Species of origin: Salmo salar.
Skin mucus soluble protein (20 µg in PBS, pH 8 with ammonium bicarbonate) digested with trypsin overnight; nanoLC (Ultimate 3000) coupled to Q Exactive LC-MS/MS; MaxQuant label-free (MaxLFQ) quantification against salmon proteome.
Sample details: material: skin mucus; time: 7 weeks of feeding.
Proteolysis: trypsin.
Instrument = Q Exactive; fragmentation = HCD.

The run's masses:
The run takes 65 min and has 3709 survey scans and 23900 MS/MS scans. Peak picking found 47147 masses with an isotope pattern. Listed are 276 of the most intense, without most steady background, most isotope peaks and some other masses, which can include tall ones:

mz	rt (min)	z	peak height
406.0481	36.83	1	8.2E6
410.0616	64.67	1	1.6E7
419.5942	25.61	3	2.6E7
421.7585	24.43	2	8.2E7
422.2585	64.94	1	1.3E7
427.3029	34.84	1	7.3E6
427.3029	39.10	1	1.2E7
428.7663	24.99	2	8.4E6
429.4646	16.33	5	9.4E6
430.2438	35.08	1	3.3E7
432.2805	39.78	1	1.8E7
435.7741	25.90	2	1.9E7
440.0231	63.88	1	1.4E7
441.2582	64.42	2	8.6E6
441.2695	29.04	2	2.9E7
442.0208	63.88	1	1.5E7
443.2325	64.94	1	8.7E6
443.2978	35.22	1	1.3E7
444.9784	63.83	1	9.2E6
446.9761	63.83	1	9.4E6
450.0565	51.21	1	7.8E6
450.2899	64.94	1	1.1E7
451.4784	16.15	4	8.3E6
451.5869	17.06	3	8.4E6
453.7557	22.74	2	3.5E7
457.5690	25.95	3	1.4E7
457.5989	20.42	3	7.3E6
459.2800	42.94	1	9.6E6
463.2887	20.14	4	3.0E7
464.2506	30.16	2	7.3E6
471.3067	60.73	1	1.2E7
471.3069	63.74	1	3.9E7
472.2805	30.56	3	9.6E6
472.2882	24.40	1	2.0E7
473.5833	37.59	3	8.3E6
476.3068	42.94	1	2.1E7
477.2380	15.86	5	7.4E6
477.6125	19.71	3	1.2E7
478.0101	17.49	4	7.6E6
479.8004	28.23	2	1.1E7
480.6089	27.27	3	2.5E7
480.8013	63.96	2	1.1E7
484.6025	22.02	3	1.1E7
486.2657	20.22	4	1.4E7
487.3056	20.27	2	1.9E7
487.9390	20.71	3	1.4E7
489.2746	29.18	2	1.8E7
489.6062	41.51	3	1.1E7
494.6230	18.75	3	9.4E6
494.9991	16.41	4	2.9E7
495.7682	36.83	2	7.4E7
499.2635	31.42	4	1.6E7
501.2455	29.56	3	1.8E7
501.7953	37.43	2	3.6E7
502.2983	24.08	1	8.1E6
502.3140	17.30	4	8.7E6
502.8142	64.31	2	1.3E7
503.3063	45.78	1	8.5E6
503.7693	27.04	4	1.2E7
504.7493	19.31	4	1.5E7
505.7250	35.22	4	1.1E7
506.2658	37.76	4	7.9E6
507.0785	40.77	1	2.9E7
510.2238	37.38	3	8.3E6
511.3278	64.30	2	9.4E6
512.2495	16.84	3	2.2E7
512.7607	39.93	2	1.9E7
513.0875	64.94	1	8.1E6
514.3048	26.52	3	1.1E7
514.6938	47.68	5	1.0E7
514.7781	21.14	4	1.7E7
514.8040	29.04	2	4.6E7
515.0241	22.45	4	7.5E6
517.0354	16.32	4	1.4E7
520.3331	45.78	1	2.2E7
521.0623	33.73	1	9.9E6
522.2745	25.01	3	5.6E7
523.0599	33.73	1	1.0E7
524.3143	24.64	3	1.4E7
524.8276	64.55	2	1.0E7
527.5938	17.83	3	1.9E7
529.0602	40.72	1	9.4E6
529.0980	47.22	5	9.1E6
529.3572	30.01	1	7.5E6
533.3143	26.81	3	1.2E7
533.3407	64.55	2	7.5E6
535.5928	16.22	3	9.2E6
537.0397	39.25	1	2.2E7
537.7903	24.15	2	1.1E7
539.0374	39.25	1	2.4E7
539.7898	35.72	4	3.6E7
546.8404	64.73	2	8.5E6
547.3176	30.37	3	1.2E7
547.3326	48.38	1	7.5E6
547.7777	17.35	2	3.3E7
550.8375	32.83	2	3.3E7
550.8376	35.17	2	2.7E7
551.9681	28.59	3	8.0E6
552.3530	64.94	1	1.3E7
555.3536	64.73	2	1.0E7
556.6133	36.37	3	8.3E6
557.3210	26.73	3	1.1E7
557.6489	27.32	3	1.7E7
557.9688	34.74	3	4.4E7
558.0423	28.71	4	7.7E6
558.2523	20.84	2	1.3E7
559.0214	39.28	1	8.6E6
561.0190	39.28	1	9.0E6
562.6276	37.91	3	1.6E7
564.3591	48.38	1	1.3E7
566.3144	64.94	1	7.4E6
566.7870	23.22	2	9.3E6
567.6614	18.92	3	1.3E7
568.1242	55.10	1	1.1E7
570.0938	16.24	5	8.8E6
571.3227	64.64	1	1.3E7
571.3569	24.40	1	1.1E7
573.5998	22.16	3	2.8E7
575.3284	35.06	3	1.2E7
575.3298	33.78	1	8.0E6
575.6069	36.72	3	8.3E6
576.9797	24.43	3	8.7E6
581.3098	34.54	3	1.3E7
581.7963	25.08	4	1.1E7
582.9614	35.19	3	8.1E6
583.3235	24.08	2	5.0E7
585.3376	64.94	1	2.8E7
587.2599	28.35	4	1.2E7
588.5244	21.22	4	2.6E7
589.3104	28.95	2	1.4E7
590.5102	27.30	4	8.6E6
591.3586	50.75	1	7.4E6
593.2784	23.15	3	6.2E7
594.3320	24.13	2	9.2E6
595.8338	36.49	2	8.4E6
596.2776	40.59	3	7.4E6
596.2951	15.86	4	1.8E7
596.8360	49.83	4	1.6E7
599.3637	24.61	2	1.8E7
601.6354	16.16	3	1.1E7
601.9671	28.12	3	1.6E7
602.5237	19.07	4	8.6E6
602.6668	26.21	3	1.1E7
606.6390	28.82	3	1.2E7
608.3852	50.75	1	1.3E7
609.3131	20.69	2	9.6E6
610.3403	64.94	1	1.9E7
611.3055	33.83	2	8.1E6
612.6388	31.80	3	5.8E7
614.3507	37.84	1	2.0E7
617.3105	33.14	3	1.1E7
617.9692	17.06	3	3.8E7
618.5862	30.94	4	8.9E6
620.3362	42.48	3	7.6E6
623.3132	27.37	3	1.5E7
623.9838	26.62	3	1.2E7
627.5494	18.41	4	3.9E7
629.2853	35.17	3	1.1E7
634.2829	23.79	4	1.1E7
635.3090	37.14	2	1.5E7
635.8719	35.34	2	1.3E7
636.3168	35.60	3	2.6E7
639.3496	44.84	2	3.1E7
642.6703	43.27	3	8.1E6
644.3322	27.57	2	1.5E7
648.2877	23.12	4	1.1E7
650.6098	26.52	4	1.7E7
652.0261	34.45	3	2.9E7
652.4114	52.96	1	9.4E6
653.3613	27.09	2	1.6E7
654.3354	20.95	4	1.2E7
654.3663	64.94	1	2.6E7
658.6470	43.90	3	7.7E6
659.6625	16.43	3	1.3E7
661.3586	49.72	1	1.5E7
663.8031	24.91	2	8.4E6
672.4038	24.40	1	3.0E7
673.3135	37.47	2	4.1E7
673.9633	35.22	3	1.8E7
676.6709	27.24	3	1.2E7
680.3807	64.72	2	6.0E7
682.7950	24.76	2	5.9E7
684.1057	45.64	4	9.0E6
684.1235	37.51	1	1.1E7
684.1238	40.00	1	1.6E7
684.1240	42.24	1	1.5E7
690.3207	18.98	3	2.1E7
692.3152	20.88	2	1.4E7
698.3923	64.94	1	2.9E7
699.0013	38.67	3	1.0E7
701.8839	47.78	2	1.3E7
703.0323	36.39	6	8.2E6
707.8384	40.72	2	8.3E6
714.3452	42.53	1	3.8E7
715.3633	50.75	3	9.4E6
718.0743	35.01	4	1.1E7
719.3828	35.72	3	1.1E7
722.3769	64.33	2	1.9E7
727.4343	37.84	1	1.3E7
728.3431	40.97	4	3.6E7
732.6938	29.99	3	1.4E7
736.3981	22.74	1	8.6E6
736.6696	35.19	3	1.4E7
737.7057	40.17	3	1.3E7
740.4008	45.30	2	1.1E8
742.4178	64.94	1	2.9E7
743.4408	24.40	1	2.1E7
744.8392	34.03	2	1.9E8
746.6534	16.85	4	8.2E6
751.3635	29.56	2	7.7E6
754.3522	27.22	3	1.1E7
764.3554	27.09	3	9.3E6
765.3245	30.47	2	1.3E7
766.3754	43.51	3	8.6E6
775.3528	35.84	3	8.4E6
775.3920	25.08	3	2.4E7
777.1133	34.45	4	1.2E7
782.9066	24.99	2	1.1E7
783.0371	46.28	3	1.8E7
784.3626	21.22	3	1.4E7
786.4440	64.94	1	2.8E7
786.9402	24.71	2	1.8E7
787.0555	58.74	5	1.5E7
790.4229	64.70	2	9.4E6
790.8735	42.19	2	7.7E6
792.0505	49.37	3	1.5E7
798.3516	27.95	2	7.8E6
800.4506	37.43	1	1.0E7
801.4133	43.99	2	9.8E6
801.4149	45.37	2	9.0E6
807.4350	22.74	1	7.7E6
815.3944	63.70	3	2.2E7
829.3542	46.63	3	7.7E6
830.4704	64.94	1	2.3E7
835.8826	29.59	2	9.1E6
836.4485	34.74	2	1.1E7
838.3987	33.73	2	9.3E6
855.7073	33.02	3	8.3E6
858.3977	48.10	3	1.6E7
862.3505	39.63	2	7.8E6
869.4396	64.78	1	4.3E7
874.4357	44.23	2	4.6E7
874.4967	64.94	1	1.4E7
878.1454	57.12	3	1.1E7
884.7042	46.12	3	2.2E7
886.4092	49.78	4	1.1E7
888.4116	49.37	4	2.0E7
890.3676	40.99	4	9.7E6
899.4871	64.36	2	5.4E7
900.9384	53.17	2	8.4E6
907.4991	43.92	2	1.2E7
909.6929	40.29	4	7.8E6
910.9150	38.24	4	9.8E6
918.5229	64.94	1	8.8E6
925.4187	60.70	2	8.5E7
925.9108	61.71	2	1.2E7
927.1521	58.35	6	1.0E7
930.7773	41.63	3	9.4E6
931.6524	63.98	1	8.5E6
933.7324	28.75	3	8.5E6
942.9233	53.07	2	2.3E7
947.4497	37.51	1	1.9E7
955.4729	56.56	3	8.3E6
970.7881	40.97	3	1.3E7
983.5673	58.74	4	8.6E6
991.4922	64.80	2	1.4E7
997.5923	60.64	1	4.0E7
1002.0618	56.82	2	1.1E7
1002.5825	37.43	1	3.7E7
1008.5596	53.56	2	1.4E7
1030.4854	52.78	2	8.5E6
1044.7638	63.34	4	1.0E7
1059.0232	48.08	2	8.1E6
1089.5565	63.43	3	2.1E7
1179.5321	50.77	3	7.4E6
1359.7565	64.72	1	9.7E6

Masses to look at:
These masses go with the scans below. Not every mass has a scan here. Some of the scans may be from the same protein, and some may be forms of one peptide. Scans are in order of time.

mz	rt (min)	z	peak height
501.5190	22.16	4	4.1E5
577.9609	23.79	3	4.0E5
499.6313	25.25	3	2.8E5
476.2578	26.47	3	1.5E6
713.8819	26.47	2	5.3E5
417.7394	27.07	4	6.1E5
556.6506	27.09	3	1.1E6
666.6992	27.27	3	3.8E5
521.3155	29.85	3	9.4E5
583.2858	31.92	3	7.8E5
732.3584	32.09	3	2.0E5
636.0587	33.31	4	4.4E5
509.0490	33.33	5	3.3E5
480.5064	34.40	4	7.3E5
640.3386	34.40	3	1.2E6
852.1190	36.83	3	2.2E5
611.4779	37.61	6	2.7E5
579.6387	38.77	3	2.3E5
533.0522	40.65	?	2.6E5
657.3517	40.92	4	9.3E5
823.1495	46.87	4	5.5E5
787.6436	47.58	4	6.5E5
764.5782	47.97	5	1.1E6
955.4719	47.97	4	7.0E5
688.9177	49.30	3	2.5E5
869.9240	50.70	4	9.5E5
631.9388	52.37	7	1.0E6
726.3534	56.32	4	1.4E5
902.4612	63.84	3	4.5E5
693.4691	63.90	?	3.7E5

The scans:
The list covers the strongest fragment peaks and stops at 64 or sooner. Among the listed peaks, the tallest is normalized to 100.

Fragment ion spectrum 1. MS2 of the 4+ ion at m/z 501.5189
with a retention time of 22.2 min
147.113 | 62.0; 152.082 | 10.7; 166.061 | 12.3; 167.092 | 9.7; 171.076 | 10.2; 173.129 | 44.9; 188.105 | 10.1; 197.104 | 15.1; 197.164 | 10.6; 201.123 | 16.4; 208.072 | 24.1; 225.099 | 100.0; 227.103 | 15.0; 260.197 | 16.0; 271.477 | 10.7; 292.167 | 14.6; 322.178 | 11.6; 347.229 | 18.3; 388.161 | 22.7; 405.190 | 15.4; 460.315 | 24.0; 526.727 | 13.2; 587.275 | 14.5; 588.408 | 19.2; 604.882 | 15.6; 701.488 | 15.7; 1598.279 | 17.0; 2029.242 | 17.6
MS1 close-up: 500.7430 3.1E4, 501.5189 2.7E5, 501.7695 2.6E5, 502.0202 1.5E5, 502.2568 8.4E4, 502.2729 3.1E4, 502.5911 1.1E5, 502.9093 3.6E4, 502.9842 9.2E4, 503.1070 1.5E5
Peak assignments:
147.113 → y1
173.129 → LS-CO internal
197.104 → a2
201.123 → LS internal
225.099 → b2
260.197 → y2
292.167 → YK internal
347.229 → y3
388.161 → b3
460.315 → y4
588.408 → y5
701.488 → y6
Peptide call: SHYKVGDNADSQIKLSLK [very likely]
From: Histone H1.0 (H10, C0H823)

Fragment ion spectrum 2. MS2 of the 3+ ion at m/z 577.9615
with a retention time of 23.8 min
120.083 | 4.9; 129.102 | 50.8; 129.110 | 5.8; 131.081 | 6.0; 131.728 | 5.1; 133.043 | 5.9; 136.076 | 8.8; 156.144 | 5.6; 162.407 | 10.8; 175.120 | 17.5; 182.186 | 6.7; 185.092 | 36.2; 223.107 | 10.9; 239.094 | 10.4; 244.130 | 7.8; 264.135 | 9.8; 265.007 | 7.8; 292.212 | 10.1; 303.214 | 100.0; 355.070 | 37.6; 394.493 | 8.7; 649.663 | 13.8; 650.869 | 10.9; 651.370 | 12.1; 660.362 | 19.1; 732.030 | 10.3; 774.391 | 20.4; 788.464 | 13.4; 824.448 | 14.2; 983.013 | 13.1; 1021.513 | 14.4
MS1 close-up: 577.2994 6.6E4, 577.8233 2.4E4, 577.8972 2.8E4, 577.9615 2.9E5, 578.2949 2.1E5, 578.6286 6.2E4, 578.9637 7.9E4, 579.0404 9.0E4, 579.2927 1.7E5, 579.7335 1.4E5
Peak assignments:
133.043 → imm(C(cam))
175.120 → y1
185.092 → b2
244.130 → a3
303.214 → y2
650.869 → y11++
651.370 → y11++ isotope
660.362 → y5
774.391 → y13++
788.464 → y6
Peptide call: (+42.01)-AASC(+57.02)GDIQVKEIDKR [very likely]
From: Stathmin (STMN1, B5X953)

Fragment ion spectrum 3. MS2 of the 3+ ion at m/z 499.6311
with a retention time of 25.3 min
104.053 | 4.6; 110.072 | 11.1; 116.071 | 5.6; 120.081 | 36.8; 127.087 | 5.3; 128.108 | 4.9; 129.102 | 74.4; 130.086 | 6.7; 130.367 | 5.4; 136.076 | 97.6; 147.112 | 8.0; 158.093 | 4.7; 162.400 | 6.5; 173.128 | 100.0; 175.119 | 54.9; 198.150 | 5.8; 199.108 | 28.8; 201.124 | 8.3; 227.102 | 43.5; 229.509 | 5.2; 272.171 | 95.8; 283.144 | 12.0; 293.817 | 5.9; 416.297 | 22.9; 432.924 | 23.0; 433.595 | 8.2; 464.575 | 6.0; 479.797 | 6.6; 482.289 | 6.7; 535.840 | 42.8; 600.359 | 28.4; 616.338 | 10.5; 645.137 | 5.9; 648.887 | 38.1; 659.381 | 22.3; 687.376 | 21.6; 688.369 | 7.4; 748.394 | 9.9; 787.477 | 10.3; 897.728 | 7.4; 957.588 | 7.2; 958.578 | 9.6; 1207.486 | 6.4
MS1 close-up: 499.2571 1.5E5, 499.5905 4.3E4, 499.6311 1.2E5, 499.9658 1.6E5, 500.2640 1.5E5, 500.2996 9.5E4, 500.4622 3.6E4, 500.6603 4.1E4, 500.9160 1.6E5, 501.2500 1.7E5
Peak assignments:
158.093 → y1-NH3
173.128 → a2
175.119 → y1
201.124 → b2
416.297 → y3
432.924 → y11+++
535.840 → y9++
600.359 → y10++
648.887 → y11++
659.381 → y5
787.477 → y6
957.588 → y8
Peptide call: SLPELGLKQDKIR [near certain]
From: Pyruvate carboxylase (LOC106603157, A0A1S3RIB8)

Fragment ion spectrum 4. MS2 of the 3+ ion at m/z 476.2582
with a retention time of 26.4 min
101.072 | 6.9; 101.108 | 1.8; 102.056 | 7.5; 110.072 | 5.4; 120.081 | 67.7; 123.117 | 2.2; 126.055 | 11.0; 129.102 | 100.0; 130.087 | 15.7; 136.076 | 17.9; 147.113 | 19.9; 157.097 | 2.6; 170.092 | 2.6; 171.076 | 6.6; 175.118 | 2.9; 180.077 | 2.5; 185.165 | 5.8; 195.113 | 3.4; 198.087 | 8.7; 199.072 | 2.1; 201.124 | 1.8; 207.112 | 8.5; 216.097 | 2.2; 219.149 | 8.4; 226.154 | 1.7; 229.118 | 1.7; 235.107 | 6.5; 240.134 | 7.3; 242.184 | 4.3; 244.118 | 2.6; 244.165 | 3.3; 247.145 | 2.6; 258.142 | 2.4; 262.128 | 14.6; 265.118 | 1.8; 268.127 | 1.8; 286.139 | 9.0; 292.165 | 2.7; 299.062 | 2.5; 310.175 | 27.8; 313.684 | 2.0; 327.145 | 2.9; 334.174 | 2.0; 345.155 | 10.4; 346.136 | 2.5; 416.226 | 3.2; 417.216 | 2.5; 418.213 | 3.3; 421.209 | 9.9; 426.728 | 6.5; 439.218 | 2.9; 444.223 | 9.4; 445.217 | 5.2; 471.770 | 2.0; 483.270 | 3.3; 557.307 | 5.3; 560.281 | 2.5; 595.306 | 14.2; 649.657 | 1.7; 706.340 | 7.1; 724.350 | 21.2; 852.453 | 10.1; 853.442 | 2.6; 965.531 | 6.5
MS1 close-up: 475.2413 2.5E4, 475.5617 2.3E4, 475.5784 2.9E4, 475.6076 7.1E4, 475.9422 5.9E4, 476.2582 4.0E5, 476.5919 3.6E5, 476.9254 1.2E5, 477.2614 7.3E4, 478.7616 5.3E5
Peak assignments:
101.072 → a1
101.108 → imm(K)
102.056 → imm(E)
120.081 → imm(F)
129.102 → y1-H2O
130.087 → y1-NH3
136.076 → imm(Y)
147.113 → y1
157.097 → GV internal
198.087 → b2-H2O
199.072 → b2-NH3
201.124 → VE-CO internal
207.112 → SF-CO internal
216.097 → b2
219.149 → FV-CO internal
229.118 → VE internal
235.107 → SF internal
240.134 → KE-H2O internal
242.184 → LK internal
247.145 → FV internal
258.142 → KE internal
268.127 → EGV-H2O internal
286.139 → EGV internal
292.165 → y2-H2O
310.175 → y2
334.174 → SFV internal
345.155 → b3-H2O
346.136 → b3-NH3
418.213 → y7-NH3++
421.209 → y3-H2O
426.728 → y7++
439.218 → y3
444.223 → b4-H2O
483.270 → y8++
557.307 → b5-H2O
595.306 → y5
706.340 → y6-H2O
724.350 → y6
852.453 → y7
965.531 → y8
Peptide call: QSFVLKEGVEYK [near certain]
From: Rho GDP-dissociation inhibitor 1 (GDIR, B5X0W2)

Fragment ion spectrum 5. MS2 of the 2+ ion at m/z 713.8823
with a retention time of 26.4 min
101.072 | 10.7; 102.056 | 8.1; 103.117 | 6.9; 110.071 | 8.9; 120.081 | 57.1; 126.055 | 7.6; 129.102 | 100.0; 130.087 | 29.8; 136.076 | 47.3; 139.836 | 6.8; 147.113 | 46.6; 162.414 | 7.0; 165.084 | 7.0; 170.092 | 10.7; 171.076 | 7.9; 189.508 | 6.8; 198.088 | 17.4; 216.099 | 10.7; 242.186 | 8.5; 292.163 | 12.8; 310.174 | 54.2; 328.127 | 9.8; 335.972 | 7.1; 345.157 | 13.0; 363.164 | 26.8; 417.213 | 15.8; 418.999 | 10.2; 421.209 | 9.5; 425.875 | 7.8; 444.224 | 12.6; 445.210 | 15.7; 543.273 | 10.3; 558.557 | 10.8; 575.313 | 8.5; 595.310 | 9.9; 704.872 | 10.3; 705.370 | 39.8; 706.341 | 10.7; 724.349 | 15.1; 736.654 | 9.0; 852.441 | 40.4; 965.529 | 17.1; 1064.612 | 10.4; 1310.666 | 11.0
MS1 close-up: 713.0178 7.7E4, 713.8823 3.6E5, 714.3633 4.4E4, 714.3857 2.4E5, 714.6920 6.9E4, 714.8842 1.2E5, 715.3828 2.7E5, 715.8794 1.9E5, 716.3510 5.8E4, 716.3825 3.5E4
The same neutral mass as scan 4, in a different charge state and at about the same time. Shared peaks include that scan's b2, y1, y2, y5, y6, y7 and y8.
Peak assignments:
101.072 → a1
102.056 → imm(E)
120.081 → imm(F)
129.102 → y1-H2O
130.087 → y1-NH3
136.076 → imm(Y)
147.113 → y1
198.088 → b2-H2O
216.099 → b2
242.186 → LK internal
292.163 → y2-H2O
310.174 → y2
345.157 → b3-H2O
363.164 → b3
421.209 → y3-H2O
444.224 → b4-H2O
445.210 → b4-NH3
575.313 → b5
595.310 → y5
704.872 → precursor-H2O++
705.370 → precursor-NH3++
706.341 → y6-H2O
724.349 → y6
852.441 → y7
965.529 → y8
1064.612 → y9
Peptide call: QSFVLKEGVEYK [near certain]
From: Rho GDP-dissociation inhibitor 1 (GDIR, B5X0W2)

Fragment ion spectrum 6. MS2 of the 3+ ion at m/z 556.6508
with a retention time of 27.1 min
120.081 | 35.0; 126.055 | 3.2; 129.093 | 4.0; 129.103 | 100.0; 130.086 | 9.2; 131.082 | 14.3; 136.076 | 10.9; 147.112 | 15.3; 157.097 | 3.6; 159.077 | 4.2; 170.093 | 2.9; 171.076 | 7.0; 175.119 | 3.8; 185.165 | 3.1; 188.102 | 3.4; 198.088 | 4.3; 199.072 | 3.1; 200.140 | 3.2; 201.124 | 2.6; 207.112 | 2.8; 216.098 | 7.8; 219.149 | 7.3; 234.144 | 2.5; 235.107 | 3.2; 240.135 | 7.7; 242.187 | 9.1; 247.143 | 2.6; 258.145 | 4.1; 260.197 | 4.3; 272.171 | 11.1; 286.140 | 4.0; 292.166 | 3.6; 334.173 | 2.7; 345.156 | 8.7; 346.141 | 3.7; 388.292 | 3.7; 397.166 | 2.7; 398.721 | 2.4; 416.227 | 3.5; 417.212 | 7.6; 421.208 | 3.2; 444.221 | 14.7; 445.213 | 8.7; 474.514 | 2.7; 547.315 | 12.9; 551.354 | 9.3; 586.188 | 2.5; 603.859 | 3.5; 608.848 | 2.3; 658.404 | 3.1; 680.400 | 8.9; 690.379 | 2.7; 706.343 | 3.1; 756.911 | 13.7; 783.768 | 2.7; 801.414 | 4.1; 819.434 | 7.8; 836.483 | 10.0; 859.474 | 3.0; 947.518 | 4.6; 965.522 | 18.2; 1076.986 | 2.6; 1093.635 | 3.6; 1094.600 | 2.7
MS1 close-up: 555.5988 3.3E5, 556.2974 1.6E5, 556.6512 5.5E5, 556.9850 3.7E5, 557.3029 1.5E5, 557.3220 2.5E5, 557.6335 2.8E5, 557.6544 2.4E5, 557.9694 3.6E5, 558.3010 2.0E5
Relative to scan 4, this peptide measures about 241.18 Da heavier. Recurring here: that scan's b2 and y1. Shifted by that mass: that scan's y2 to 551.354 (y4 here), y3 to 680.400 (y5 here), y5 to 836.483 (y7 here), y6 to 965.522 (y8 here), y7 to 1093.635 (y9 here).
Peak assignments:
120.081 → imm(F)
129.103 → y1-H2O
130.086 → y1-NH3
136.076 → imm(Y)
147.112 → y1
157.097 → GV internal
188.102 → a2
198.088 → b2-H2O
199.072 → b2-NH3
207.112 → SF-CO internal
216.098 → b2
219.149 → FV-CO internal
235.107 → SF internal
240.135 → KE-H2O internal
242.187 → y2-H2O
247.143 → FV internal
258.145 → KE internal
260.197 → y2
286.140 → EGV internal
292.166 → YK internal
334.173 → SFV internal
345.156 → b3-H2O
346.141 → b3-NH3
388.292 → y3
421.208 → EYK internal
444.221 → b4-H2O
445.213 → b4-NH3
547.315 → y9++
551.354 → y4
603.859 → y10++
680.400 → y5
836.483 → y7
947.518 → y8-H2O
965.522 → y8
1093.635 → y9
Peptide call: QSFVLKEGVEYKIK [near certain]
From: Rho GDP-dissociation inhibitor 1 (GDIR, B5X0W2)

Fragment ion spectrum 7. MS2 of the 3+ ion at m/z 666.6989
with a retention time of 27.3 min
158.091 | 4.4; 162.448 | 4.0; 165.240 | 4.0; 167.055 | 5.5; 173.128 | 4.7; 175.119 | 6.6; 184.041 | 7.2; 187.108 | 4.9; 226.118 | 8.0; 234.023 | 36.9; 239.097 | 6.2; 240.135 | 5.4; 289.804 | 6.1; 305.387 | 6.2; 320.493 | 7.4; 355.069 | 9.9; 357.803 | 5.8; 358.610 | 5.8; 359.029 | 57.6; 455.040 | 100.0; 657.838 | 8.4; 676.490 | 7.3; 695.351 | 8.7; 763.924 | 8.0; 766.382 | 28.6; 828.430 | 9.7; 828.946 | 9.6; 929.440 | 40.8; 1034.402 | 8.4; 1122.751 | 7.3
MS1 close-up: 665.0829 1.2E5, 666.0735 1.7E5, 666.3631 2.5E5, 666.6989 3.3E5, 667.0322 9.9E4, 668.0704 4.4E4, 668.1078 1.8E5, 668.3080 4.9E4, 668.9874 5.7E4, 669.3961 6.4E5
Peak assignments:
158.091 → y1-NH3
175.119 → y1
657.838 → y11++
695.351 → y5
763.924 → y13++
766.382 → y6
828.430 → y14++
929.440 → y7
Peptide call: VNKEIVSGLKYAQQTYR selected as M+1 [very likely]
From: Rho GDP-dissociation inhibitor 1 (GDIR, B5X0W2)

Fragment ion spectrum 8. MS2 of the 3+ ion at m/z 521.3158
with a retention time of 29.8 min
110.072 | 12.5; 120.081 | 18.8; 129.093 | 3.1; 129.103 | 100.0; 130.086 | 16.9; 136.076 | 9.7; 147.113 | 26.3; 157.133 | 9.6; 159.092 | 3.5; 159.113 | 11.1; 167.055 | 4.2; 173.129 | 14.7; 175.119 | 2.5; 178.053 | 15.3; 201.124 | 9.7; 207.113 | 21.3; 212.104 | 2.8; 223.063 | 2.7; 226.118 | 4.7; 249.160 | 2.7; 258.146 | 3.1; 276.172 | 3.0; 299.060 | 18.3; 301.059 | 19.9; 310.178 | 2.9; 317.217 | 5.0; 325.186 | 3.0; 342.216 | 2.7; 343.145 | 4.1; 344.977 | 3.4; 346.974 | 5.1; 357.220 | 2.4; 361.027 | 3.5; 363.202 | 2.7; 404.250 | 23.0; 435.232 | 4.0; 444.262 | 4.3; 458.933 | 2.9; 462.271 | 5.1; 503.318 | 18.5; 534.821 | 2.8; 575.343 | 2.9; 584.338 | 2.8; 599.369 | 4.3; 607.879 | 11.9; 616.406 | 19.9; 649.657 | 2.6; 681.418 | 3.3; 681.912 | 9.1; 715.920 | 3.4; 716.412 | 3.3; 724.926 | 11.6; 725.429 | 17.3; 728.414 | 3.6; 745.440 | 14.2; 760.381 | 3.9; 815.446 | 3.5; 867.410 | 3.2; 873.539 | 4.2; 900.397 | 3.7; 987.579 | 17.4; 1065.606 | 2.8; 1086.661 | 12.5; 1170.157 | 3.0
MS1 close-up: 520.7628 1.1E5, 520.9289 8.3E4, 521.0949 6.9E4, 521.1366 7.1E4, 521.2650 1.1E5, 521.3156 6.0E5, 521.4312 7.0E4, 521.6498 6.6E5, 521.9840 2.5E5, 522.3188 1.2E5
Peak assignments:
120.081 → imm(F)
129.103 → y1-H2O
130.086 → y1-NH3
147.113 → y1
159.113 → y3++
173.129 → a2
201.124 → b2
258.146 → KE internal
276.172 → FK internal
317.217 → y3
342.216 → KVN internal
363.202 → SFK internal
404.250 → y4
462.271 → SFKV internal
503.318 → y5
534.821 → y10-H2O++
599.369 → y6-NH3
607.879 → y11++
616.406 → y6
681.418 → y12++
715.920 → y13-H2O++
716.412 → y13-NH3++
724.926 → y13++
725.429 → y13++ isotope
728.414 → y7-NH3
745.440 → y7
873.539 → y8
987.579 → y9
1086.661 → y10
Peptide call: ISFKVNKEIVSGLK [near certain]
From: Rho GDP-dissociation inhibitor 1 (GDIR, B5X0W2)

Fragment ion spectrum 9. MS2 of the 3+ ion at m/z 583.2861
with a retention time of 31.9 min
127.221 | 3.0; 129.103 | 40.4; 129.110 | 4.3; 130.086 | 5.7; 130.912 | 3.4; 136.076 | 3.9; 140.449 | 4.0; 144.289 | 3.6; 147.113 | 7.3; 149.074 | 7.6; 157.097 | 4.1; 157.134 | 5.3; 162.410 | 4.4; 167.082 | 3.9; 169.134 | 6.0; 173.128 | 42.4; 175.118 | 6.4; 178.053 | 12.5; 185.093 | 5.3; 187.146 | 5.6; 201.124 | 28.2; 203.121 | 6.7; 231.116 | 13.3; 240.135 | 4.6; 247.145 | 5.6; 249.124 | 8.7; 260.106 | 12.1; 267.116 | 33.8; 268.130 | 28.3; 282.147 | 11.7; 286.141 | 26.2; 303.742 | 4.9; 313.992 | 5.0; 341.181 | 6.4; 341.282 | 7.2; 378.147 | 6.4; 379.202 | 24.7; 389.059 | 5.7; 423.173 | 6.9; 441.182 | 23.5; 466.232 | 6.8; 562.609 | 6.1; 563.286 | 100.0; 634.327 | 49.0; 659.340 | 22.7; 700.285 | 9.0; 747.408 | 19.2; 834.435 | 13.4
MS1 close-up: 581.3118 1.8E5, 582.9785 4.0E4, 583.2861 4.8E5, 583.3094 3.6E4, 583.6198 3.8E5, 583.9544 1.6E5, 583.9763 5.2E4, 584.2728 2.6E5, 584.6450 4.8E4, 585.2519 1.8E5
Peak assignments: none
Peptide call: none found

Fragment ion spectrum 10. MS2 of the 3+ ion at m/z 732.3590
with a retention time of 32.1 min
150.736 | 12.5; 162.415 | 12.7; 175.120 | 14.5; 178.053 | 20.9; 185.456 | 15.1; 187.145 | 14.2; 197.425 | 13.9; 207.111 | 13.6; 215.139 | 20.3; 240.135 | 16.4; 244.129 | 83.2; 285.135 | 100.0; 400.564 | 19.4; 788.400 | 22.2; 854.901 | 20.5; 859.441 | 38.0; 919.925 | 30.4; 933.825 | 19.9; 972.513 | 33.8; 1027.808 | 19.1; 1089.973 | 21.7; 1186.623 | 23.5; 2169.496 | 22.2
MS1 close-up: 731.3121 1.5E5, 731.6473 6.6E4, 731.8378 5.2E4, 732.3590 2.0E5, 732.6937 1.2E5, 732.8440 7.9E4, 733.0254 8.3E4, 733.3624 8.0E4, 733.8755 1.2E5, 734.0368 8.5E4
Peak assignments:
244.129 → b3
788.400 → y6
859.441 → y7
919.925 → y16++
972.513 → y8
1186.623 → y10
Peptide call: SGVITADDYSDVIAERNNQK [very likely]
From: NACHT, LRR and PYD domains-containing protein 1 homolog isoform X1 (LOC106608975, A0A1S3SEJ3)

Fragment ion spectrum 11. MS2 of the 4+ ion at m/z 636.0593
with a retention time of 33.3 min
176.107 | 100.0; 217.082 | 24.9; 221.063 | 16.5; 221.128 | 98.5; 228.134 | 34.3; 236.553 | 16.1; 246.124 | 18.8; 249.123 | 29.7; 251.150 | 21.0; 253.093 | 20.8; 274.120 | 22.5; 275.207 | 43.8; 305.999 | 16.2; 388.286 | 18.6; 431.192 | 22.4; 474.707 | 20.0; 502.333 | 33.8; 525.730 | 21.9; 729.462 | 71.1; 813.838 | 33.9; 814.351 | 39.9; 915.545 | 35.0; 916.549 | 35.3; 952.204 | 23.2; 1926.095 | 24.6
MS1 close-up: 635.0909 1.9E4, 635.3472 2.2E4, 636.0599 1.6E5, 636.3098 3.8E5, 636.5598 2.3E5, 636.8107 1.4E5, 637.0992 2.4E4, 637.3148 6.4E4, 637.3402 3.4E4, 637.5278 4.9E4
Peak assignments:
217.082 → TD internal
221.128 → a2
228.134 → NL internal
246.124 → SW-CO internal
249.123 → b2
251.150 → HL internal
253.093 → HD internal
274.120 → SW internal
275.207 → y2
388.286 → y3
502.333 → y4
729.462 → y6
813.838 → b13++
915.545 → y7
916.549 → y7 isotope
Peptide call: FTDDDKHDHLSWEWNLNIKK [very likely]
From: Rho GDP-dissociation inhibitor 1 (GDIR, B5X0W2)

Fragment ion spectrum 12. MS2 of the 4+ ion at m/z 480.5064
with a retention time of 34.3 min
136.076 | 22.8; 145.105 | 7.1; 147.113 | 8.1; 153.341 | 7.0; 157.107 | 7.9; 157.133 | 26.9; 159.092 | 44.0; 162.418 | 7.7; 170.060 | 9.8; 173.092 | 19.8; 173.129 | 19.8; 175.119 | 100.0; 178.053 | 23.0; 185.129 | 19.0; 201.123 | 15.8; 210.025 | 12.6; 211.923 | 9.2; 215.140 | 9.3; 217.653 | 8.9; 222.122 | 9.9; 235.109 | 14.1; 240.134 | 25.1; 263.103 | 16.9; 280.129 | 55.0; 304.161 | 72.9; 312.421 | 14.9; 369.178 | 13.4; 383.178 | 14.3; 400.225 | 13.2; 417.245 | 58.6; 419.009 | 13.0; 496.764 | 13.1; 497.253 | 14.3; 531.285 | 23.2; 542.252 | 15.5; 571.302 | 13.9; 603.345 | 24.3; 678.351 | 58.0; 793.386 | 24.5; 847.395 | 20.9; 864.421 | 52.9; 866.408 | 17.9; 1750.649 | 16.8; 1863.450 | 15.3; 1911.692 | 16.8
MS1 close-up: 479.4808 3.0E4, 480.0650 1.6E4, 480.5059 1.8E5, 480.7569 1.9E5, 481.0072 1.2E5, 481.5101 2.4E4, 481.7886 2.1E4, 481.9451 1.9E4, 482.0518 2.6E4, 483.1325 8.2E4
Peak assignments:
157.107 → y1-H2O
157.133 → a2
159.092 → imm(W)
175.119 → y1
185.129 → b2
235.109 → DF-CO internal
263.103 → DF internal
304.161 → y2
400.225 → y3-NH3
417.245 → y3
496.764 → y8++
531.285 → y4
571.302 → b5
678.351 → y5
793.386 → y6
847.395 → y7-NH3
864.421 → y7
Peptide call: LAEKELGWKADFNLER [near certain]
From: UDP-glucose 4-epimerase (LOC106578183, A0ABM3EIX7)

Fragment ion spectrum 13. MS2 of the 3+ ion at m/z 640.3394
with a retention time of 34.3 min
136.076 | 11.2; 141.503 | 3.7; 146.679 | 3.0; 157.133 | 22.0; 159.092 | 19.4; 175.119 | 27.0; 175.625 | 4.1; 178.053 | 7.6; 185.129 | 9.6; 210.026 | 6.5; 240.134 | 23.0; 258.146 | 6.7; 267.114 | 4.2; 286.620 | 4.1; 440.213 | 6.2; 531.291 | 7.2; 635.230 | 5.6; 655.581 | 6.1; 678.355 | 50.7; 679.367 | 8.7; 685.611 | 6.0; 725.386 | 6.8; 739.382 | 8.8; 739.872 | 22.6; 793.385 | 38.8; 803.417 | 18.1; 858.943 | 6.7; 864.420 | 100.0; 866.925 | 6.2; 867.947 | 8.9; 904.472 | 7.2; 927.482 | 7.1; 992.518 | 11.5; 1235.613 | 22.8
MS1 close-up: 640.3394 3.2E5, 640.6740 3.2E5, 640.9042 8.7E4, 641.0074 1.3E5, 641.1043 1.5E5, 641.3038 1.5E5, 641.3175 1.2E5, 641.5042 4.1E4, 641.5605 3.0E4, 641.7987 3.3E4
Same neutral mass as scan 12, in a different charge state and at about the same time. Recurring here: scan 12's b2, y1, y4, y5, y6 and y7.
Peak assignments:
157.133 → a2
159.092 → imm(W)
175.119 → y1
185.129 → b2
240.134 → EK-H2O internal
258.146 → EK internal
531.291 → y4
678.355 → y5
739.382 → y12++
793.385 → y6
803.417 → y13++
858.943 → y14-H2O++
864.420 → y7
867.947 → y14++
927.482 → b8
992.518 → y8
1235.613 → y10
Peptide call: LAEKELGWKADFNLER [near certain]
From: UDP-glucose 4-epimerase (LOC106578183, A0ABM3EIX7)

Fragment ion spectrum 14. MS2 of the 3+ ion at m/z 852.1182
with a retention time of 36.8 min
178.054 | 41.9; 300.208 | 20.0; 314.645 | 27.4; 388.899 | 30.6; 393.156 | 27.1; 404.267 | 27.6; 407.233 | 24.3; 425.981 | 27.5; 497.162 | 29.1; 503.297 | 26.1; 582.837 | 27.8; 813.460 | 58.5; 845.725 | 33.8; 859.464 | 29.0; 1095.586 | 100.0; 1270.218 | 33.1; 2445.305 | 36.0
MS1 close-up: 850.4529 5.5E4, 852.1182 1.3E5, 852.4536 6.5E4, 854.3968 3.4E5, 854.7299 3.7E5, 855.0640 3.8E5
Peak assignments:
407.233 → y7++
503.297 → y4
813.460 → y7
1095.586 → y10
Peptide call: YKEALLGNAAAAAVDPNAPNVQVTR selected as M+1 [toss-up]
From: Rho GDP-dissociation inhibitor 1 (GDIR, B5X0W2), if the peptide is right

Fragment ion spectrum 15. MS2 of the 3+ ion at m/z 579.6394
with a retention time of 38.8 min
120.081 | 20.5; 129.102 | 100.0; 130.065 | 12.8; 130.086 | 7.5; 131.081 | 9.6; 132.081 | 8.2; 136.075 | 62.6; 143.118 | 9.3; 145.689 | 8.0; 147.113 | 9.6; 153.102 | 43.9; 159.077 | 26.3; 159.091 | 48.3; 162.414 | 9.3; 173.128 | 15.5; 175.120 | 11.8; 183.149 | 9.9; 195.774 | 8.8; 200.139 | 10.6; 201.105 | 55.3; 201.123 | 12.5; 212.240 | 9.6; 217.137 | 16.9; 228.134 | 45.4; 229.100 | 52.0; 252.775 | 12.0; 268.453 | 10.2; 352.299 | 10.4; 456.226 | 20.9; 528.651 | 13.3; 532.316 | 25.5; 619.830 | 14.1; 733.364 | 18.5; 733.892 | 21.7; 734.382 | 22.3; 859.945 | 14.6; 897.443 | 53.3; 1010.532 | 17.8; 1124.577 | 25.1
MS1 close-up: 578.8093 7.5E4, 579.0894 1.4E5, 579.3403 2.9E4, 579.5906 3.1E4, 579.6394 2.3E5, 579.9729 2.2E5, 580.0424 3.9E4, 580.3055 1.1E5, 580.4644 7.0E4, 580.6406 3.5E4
Peak assignments:
131.081 → a2
136.075 → imm(Y)
159.077 → b2
175.120 → y1
456.226 → PMIN internal
532.316 → y5
734.382 → y7
897.443 → y8
1010.532 → y9
1124.577 → y10
Peptide call: TGLPMINLYSDKATGR [near certain]
From: RNA-binding protein FUS isoform X1 (LOC106612447, A0A1S3SXI4)

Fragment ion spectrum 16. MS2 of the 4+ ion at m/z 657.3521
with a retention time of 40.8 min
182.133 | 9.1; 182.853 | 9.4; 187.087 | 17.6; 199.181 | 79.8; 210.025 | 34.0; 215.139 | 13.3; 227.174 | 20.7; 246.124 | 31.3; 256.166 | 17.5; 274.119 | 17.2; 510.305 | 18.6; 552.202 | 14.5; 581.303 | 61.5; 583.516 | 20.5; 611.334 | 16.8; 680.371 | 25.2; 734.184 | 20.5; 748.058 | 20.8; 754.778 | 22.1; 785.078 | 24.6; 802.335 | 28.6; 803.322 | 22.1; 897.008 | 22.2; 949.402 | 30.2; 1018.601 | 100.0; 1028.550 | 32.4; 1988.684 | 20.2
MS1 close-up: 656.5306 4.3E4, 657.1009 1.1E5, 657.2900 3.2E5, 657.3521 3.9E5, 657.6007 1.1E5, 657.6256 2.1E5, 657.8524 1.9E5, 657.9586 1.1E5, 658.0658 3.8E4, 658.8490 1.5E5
Peak assignments:
256.166 → b3
581.303 → y5
680.371 → y6
897.008 → y16++
1018.601 → y9
Peptide call: AAIEWFDGKEFQGKPLKVSFATR selected as M+1 [toss-up]
From: RNA-binding protein FUS isoform X1 (LOC106612447, A0A1S3SXI4), if the peptide is right

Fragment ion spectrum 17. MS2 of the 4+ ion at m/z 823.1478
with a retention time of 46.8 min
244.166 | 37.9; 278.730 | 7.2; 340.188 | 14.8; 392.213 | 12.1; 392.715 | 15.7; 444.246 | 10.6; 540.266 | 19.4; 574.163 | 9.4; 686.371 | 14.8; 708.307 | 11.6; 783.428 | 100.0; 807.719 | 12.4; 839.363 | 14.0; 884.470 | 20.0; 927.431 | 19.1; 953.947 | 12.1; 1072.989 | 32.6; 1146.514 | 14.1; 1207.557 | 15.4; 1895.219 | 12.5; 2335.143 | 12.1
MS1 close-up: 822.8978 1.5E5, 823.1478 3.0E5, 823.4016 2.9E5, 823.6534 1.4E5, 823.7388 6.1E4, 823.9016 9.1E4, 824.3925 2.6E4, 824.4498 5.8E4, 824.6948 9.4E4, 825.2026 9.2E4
Peak assignments:
244.166 → y2
340.188 → PLE internal
392.213 → y7++
392.715 → y7++ isotope
444.246 → y4
540.266 → PLEEA internal
686.371 → y6
708.307 → b6
783.428 → y7
839.363 → b7
884.470 → y8
1072.989 → b19++
1146.514 → b20++
Peptide call: VDKSDYMVGSYGPRPAEYEFLTPLEEAPK selected as M+1 [very likely]
From: Rho GDP-dissociation inhibitor 1 (GDIR, B5X0W2)

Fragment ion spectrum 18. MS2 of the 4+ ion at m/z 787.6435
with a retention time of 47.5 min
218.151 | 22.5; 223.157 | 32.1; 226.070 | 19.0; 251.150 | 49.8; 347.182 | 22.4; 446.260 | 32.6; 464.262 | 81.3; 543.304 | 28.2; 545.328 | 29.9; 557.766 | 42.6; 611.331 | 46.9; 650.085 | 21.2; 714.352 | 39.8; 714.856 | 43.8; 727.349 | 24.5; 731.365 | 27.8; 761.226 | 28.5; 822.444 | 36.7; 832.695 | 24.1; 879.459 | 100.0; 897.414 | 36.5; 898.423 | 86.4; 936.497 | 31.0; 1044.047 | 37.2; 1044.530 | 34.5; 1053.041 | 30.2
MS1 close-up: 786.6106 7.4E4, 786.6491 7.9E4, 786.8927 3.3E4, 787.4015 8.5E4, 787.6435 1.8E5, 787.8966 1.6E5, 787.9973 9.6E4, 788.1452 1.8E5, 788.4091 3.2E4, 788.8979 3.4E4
Peak assignments:
218.151 → y2
223.157 → a2
251.150 → b2
347.182 → b3-H2O
446.260 → y4
464.262 → b4
545.328 → y5
611.331 → b5
879.459 → y16++
897.414 → b8
898.423 → b8 isotope
1044.047 → y19++
Peptide call: HLNVFGNDYDTIDGTGVRDYIHVVDLAK selected as M+1 [very likely]
From: UDP-glucose 4-epimerase (LOC106578183, A0ABM3EIX7)

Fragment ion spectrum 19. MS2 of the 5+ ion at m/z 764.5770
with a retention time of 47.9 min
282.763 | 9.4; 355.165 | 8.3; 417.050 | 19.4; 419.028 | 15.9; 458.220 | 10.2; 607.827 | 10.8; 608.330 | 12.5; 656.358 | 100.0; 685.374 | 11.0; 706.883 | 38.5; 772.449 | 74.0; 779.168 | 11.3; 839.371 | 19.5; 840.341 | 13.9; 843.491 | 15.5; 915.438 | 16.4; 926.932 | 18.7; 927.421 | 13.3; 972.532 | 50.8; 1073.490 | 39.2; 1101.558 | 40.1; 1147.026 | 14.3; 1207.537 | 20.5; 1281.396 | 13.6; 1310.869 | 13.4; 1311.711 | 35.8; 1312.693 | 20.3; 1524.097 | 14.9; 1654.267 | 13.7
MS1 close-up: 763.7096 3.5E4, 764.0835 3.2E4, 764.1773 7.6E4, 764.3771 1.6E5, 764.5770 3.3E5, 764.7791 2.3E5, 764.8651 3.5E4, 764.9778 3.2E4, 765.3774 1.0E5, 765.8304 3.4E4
Peak assignments:
607.827 → y11++
608.330 → y11++ isotope
656.358 → y12++
706.883 → y13++
772.449 → y7
839.371 → b7
843.491 → y8
926.932 → b17++
972.532 → y9
1311.711 → y12
Peptide call: VDKSDYMVGSYGPRPAEYEFLTPLEEAPKGMLAR selected as M+2 [very likely]
From: Rho GDP-dissociation inhibitor 1 (GDIR, B5X0W2)

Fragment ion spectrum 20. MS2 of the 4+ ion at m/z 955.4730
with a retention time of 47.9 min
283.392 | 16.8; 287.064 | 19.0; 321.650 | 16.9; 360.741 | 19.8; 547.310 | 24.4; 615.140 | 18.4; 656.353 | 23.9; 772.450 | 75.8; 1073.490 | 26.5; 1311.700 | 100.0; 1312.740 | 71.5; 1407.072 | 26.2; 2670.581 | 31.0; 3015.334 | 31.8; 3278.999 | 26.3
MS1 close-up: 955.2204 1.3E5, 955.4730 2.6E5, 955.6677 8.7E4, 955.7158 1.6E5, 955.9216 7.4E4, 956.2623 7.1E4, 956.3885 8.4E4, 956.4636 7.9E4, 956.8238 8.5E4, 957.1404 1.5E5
Peak assignments:
547.310 → y5
656.353 → y12++
772.450 → y7
1311.700 → y12
Peptide call: VDKSDYMVGSYGPRPAEYEFLTPLEEAPKGMLAR selected as M+2 [toss-up]
From: Rho GDP-dissociation inhibitor 1 (GDIR, B5X0W2), if the peptide is right

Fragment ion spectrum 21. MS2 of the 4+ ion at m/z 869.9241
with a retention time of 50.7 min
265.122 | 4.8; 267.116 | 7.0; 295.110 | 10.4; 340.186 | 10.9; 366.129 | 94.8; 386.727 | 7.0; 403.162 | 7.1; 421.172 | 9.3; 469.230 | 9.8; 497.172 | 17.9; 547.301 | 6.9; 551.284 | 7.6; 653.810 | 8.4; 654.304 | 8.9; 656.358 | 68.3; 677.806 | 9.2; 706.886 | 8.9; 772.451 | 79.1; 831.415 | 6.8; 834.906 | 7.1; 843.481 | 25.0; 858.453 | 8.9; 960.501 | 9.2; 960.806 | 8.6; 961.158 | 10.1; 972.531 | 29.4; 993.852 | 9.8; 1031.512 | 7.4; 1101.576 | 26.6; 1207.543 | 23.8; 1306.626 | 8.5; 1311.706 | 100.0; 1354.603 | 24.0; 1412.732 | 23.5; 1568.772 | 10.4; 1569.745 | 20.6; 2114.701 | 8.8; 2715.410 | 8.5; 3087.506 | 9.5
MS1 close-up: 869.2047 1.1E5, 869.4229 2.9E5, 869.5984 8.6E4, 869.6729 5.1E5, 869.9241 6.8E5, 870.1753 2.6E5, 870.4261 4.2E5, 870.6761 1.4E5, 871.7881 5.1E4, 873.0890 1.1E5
Peak assignments:
267.116 → YM-CO internal
295.110 → YM internal
340.186 → PLE internal
366.129 → b3
386.727 → y7++
469.230 → PLEE internal
497.172 → b4
547.301 → y5
551.284 → y10++
656.358 → y12++
706.886 → y13++
772.451 → y7
843.481 → y8
960.501 → y26+++
972.531 → y9
1101.576 → y10
1311.706 → y12
1412.732 → y13
Peptide call: SDYMVGSYGPRPAEYEFLTPLEEAPKGMLAR selected as M+2 [very likely]
From: Rho GDP-dissociation inhibitor 1 (GDIR, B5X0W2)

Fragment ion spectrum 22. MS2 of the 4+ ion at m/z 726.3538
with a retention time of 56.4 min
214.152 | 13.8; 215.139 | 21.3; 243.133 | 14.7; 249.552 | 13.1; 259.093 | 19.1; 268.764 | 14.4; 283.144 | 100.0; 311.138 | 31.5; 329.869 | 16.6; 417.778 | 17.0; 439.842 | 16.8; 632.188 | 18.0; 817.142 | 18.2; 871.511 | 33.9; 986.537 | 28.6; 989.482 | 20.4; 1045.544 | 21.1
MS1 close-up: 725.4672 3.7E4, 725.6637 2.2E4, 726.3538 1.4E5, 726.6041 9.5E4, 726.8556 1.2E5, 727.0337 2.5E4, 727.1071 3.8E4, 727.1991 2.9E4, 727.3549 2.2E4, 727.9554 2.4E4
Peak assignments:
215.139 → IE-CO internal
243.133 → IE internal
259.093 → EE internal
283.144 → a2
311.138 → b2
871.511 → y7
986.537 → y8
1045.544 → y17++
Peptide call: YFIEEMIMDQC(+57.02)KAEKDWNAVLLR [toss-up]
From: UDP-glucose 4-epimerase (LOC106578183, A0ABM3EIX7), if the peptide is right

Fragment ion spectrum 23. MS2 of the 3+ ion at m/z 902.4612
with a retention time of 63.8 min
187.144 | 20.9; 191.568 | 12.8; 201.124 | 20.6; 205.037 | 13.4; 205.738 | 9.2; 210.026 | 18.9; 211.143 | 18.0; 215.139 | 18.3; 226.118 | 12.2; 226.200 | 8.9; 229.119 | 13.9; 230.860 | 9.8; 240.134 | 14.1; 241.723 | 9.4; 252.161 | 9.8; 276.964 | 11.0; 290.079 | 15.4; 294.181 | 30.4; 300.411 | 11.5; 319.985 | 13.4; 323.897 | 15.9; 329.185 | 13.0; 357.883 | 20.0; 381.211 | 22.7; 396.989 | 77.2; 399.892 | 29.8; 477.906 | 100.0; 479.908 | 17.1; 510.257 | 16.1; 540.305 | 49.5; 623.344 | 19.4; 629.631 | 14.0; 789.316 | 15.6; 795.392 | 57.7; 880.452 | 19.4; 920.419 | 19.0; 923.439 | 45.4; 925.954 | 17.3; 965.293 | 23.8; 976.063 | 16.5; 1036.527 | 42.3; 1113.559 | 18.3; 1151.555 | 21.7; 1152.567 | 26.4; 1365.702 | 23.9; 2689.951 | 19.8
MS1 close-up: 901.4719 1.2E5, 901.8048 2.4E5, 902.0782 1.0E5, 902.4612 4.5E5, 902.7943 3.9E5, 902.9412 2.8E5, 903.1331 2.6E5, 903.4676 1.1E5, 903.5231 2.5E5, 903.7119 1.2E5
Peak assignments:
187.144 → a2
215.139 → b2
294.181 → y2
381.211 → y3
510.257 → y4
540.305 → PLTLD internal
623.344 → y5
795.392 → y7
920.419 → b8
923.439 → y8
1036.527 → y9
1151.555 → y10
1152.567 → y10 isotope
1365.702 → y12
Peptide call: LTLMC(+57.02)ETAPLPLTLDLQGDLESFK [very likely]
From: Rho GDP-dissociation inhibitor 1 (GDIR, B5X0W2)

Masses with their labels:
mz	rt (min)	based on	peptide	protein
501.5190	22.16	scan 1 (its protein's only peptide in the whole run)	SHYKVGDNADSQIKLSLK	H10 (rests on one peptide)
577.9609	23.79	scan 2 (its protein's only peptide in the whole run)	(+42.01)-AASC(+57.02)GDIQVKEIDKR	STMN1 (rests on one peptide)
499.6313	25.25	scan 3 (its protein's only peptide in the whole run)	SLPELGLKQDKIR	Pyruvate carboxylase (A0A1S3RIB8) (rests on one peptide)
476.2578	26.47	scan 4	QSFVLKEGVEYK	GDIR
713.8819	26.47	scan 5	QSFVLKEGVEYK	GDIR
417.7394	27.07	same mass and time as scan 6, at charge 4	QSFVLKEGVEYKIK	GDIR
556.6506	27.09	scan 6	QSFVLKEGVEYKIK	GDIR
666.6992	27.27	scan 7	VNKEIVSGLKYAQQTYR selected as M+1	GDIR
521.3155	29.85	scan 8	ISFKVNKEIVSGLK	GDIR
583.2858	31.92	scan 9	unknown	-
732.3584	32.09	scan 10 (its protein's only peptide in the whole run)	SGVITADDYSDVIAERNNQK	NACHT, LRR and PYD domains-containing protein 1 homolog isoform X1 (A0A1S3SEJ3) (rests on one peptide)
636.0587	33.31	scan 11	FTDDDKHDHLSWEWNLNIKK	GDIR
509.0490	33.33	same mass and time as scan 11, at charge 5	FTDDDKHDHLSWEWNLNIKK	GDIR
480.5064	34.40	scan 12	LAEKELGWKADFNLER	UDP-glucose 4-epimerase (A0ABM3EIX7)
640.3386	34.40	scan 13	LAEKELGWKADFNLER	UDP-glucose 4-epimerase (A0ABM3EIX7)
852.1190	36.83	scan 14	YKEALLGNAAAAAVDPNAPNVQVTR selected as M+1 (uncertain)	GDIR, if the peptide is right
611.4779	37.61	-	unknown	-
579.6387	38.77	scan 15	TGLPMINLYSDKATGR	RNA-binding protein FUS isoform X1 (A0A1S3SXI4)
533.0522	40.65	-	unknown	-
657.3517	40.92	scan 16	AAIEWFDGKEFQGKPLKVSFATR selected as M+1 (uncertain)	RNA-binding protein FUS isoform X1 (A0A1S3SXI4), if the peptide is right
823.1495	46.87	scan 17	VDKSDYMVGSYGPRPAEYEFLTPLEEAPK selected as M+1	GDIR
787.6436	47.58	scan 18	HLNVFGNDYDTIDGTGVRDYIHVVDLAK selected as M+1	UDP-glucose 4-epimerase (A0ABM3EIX7)
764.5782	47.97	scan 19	VDKSDYMVGSYGPRPAEYEFLTPLEEAPKGMLAR selected as M+2	GDIR
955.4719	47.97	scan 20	VDKSDYMVGSYGPRPAEYEFLTPLEEAPKGMLAR selected as M+2 (uncertain)	GDIR, if the peptide is right
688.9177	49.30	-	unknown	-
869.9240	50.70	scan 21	SDYMVGSYGPRPAEYEFLTPLEEAPKGMLAR selected as M+2	GDIR
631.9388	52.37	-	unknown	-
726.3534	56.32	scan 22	YFIEEMIMDQC(+57.02)KAEKDWNAVLLR (uncertain)	UDP-glucose 4-epimerase (A0ABM3EIX7), if the peptide is right
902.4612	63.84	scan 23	LTLMC(+57.02)ETAPLPLTLDLQGDLESFK	GDIR
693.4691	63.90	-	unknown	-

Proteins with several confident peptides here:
- Scans 4, 5, 6, 7, 8, 11, 17, 19, 21 and 23: 9 peptides of Rho GDP-dissociation inhibitor 1 (GDIR, B5X0W2). These scans cover residues 76-99, 101-135, 140-173 and 182-201 of its 205 residues. Scans 14 and 20 may belong here too.
- Scans 12, 13 and 18: 2 peptides of UDP-glucose 4-epimerase (LOC106578183, A0ABM3EIX7). These scans cover residues 233-260 and 324-339 of its 362 residues. Scan 22 may belong here too.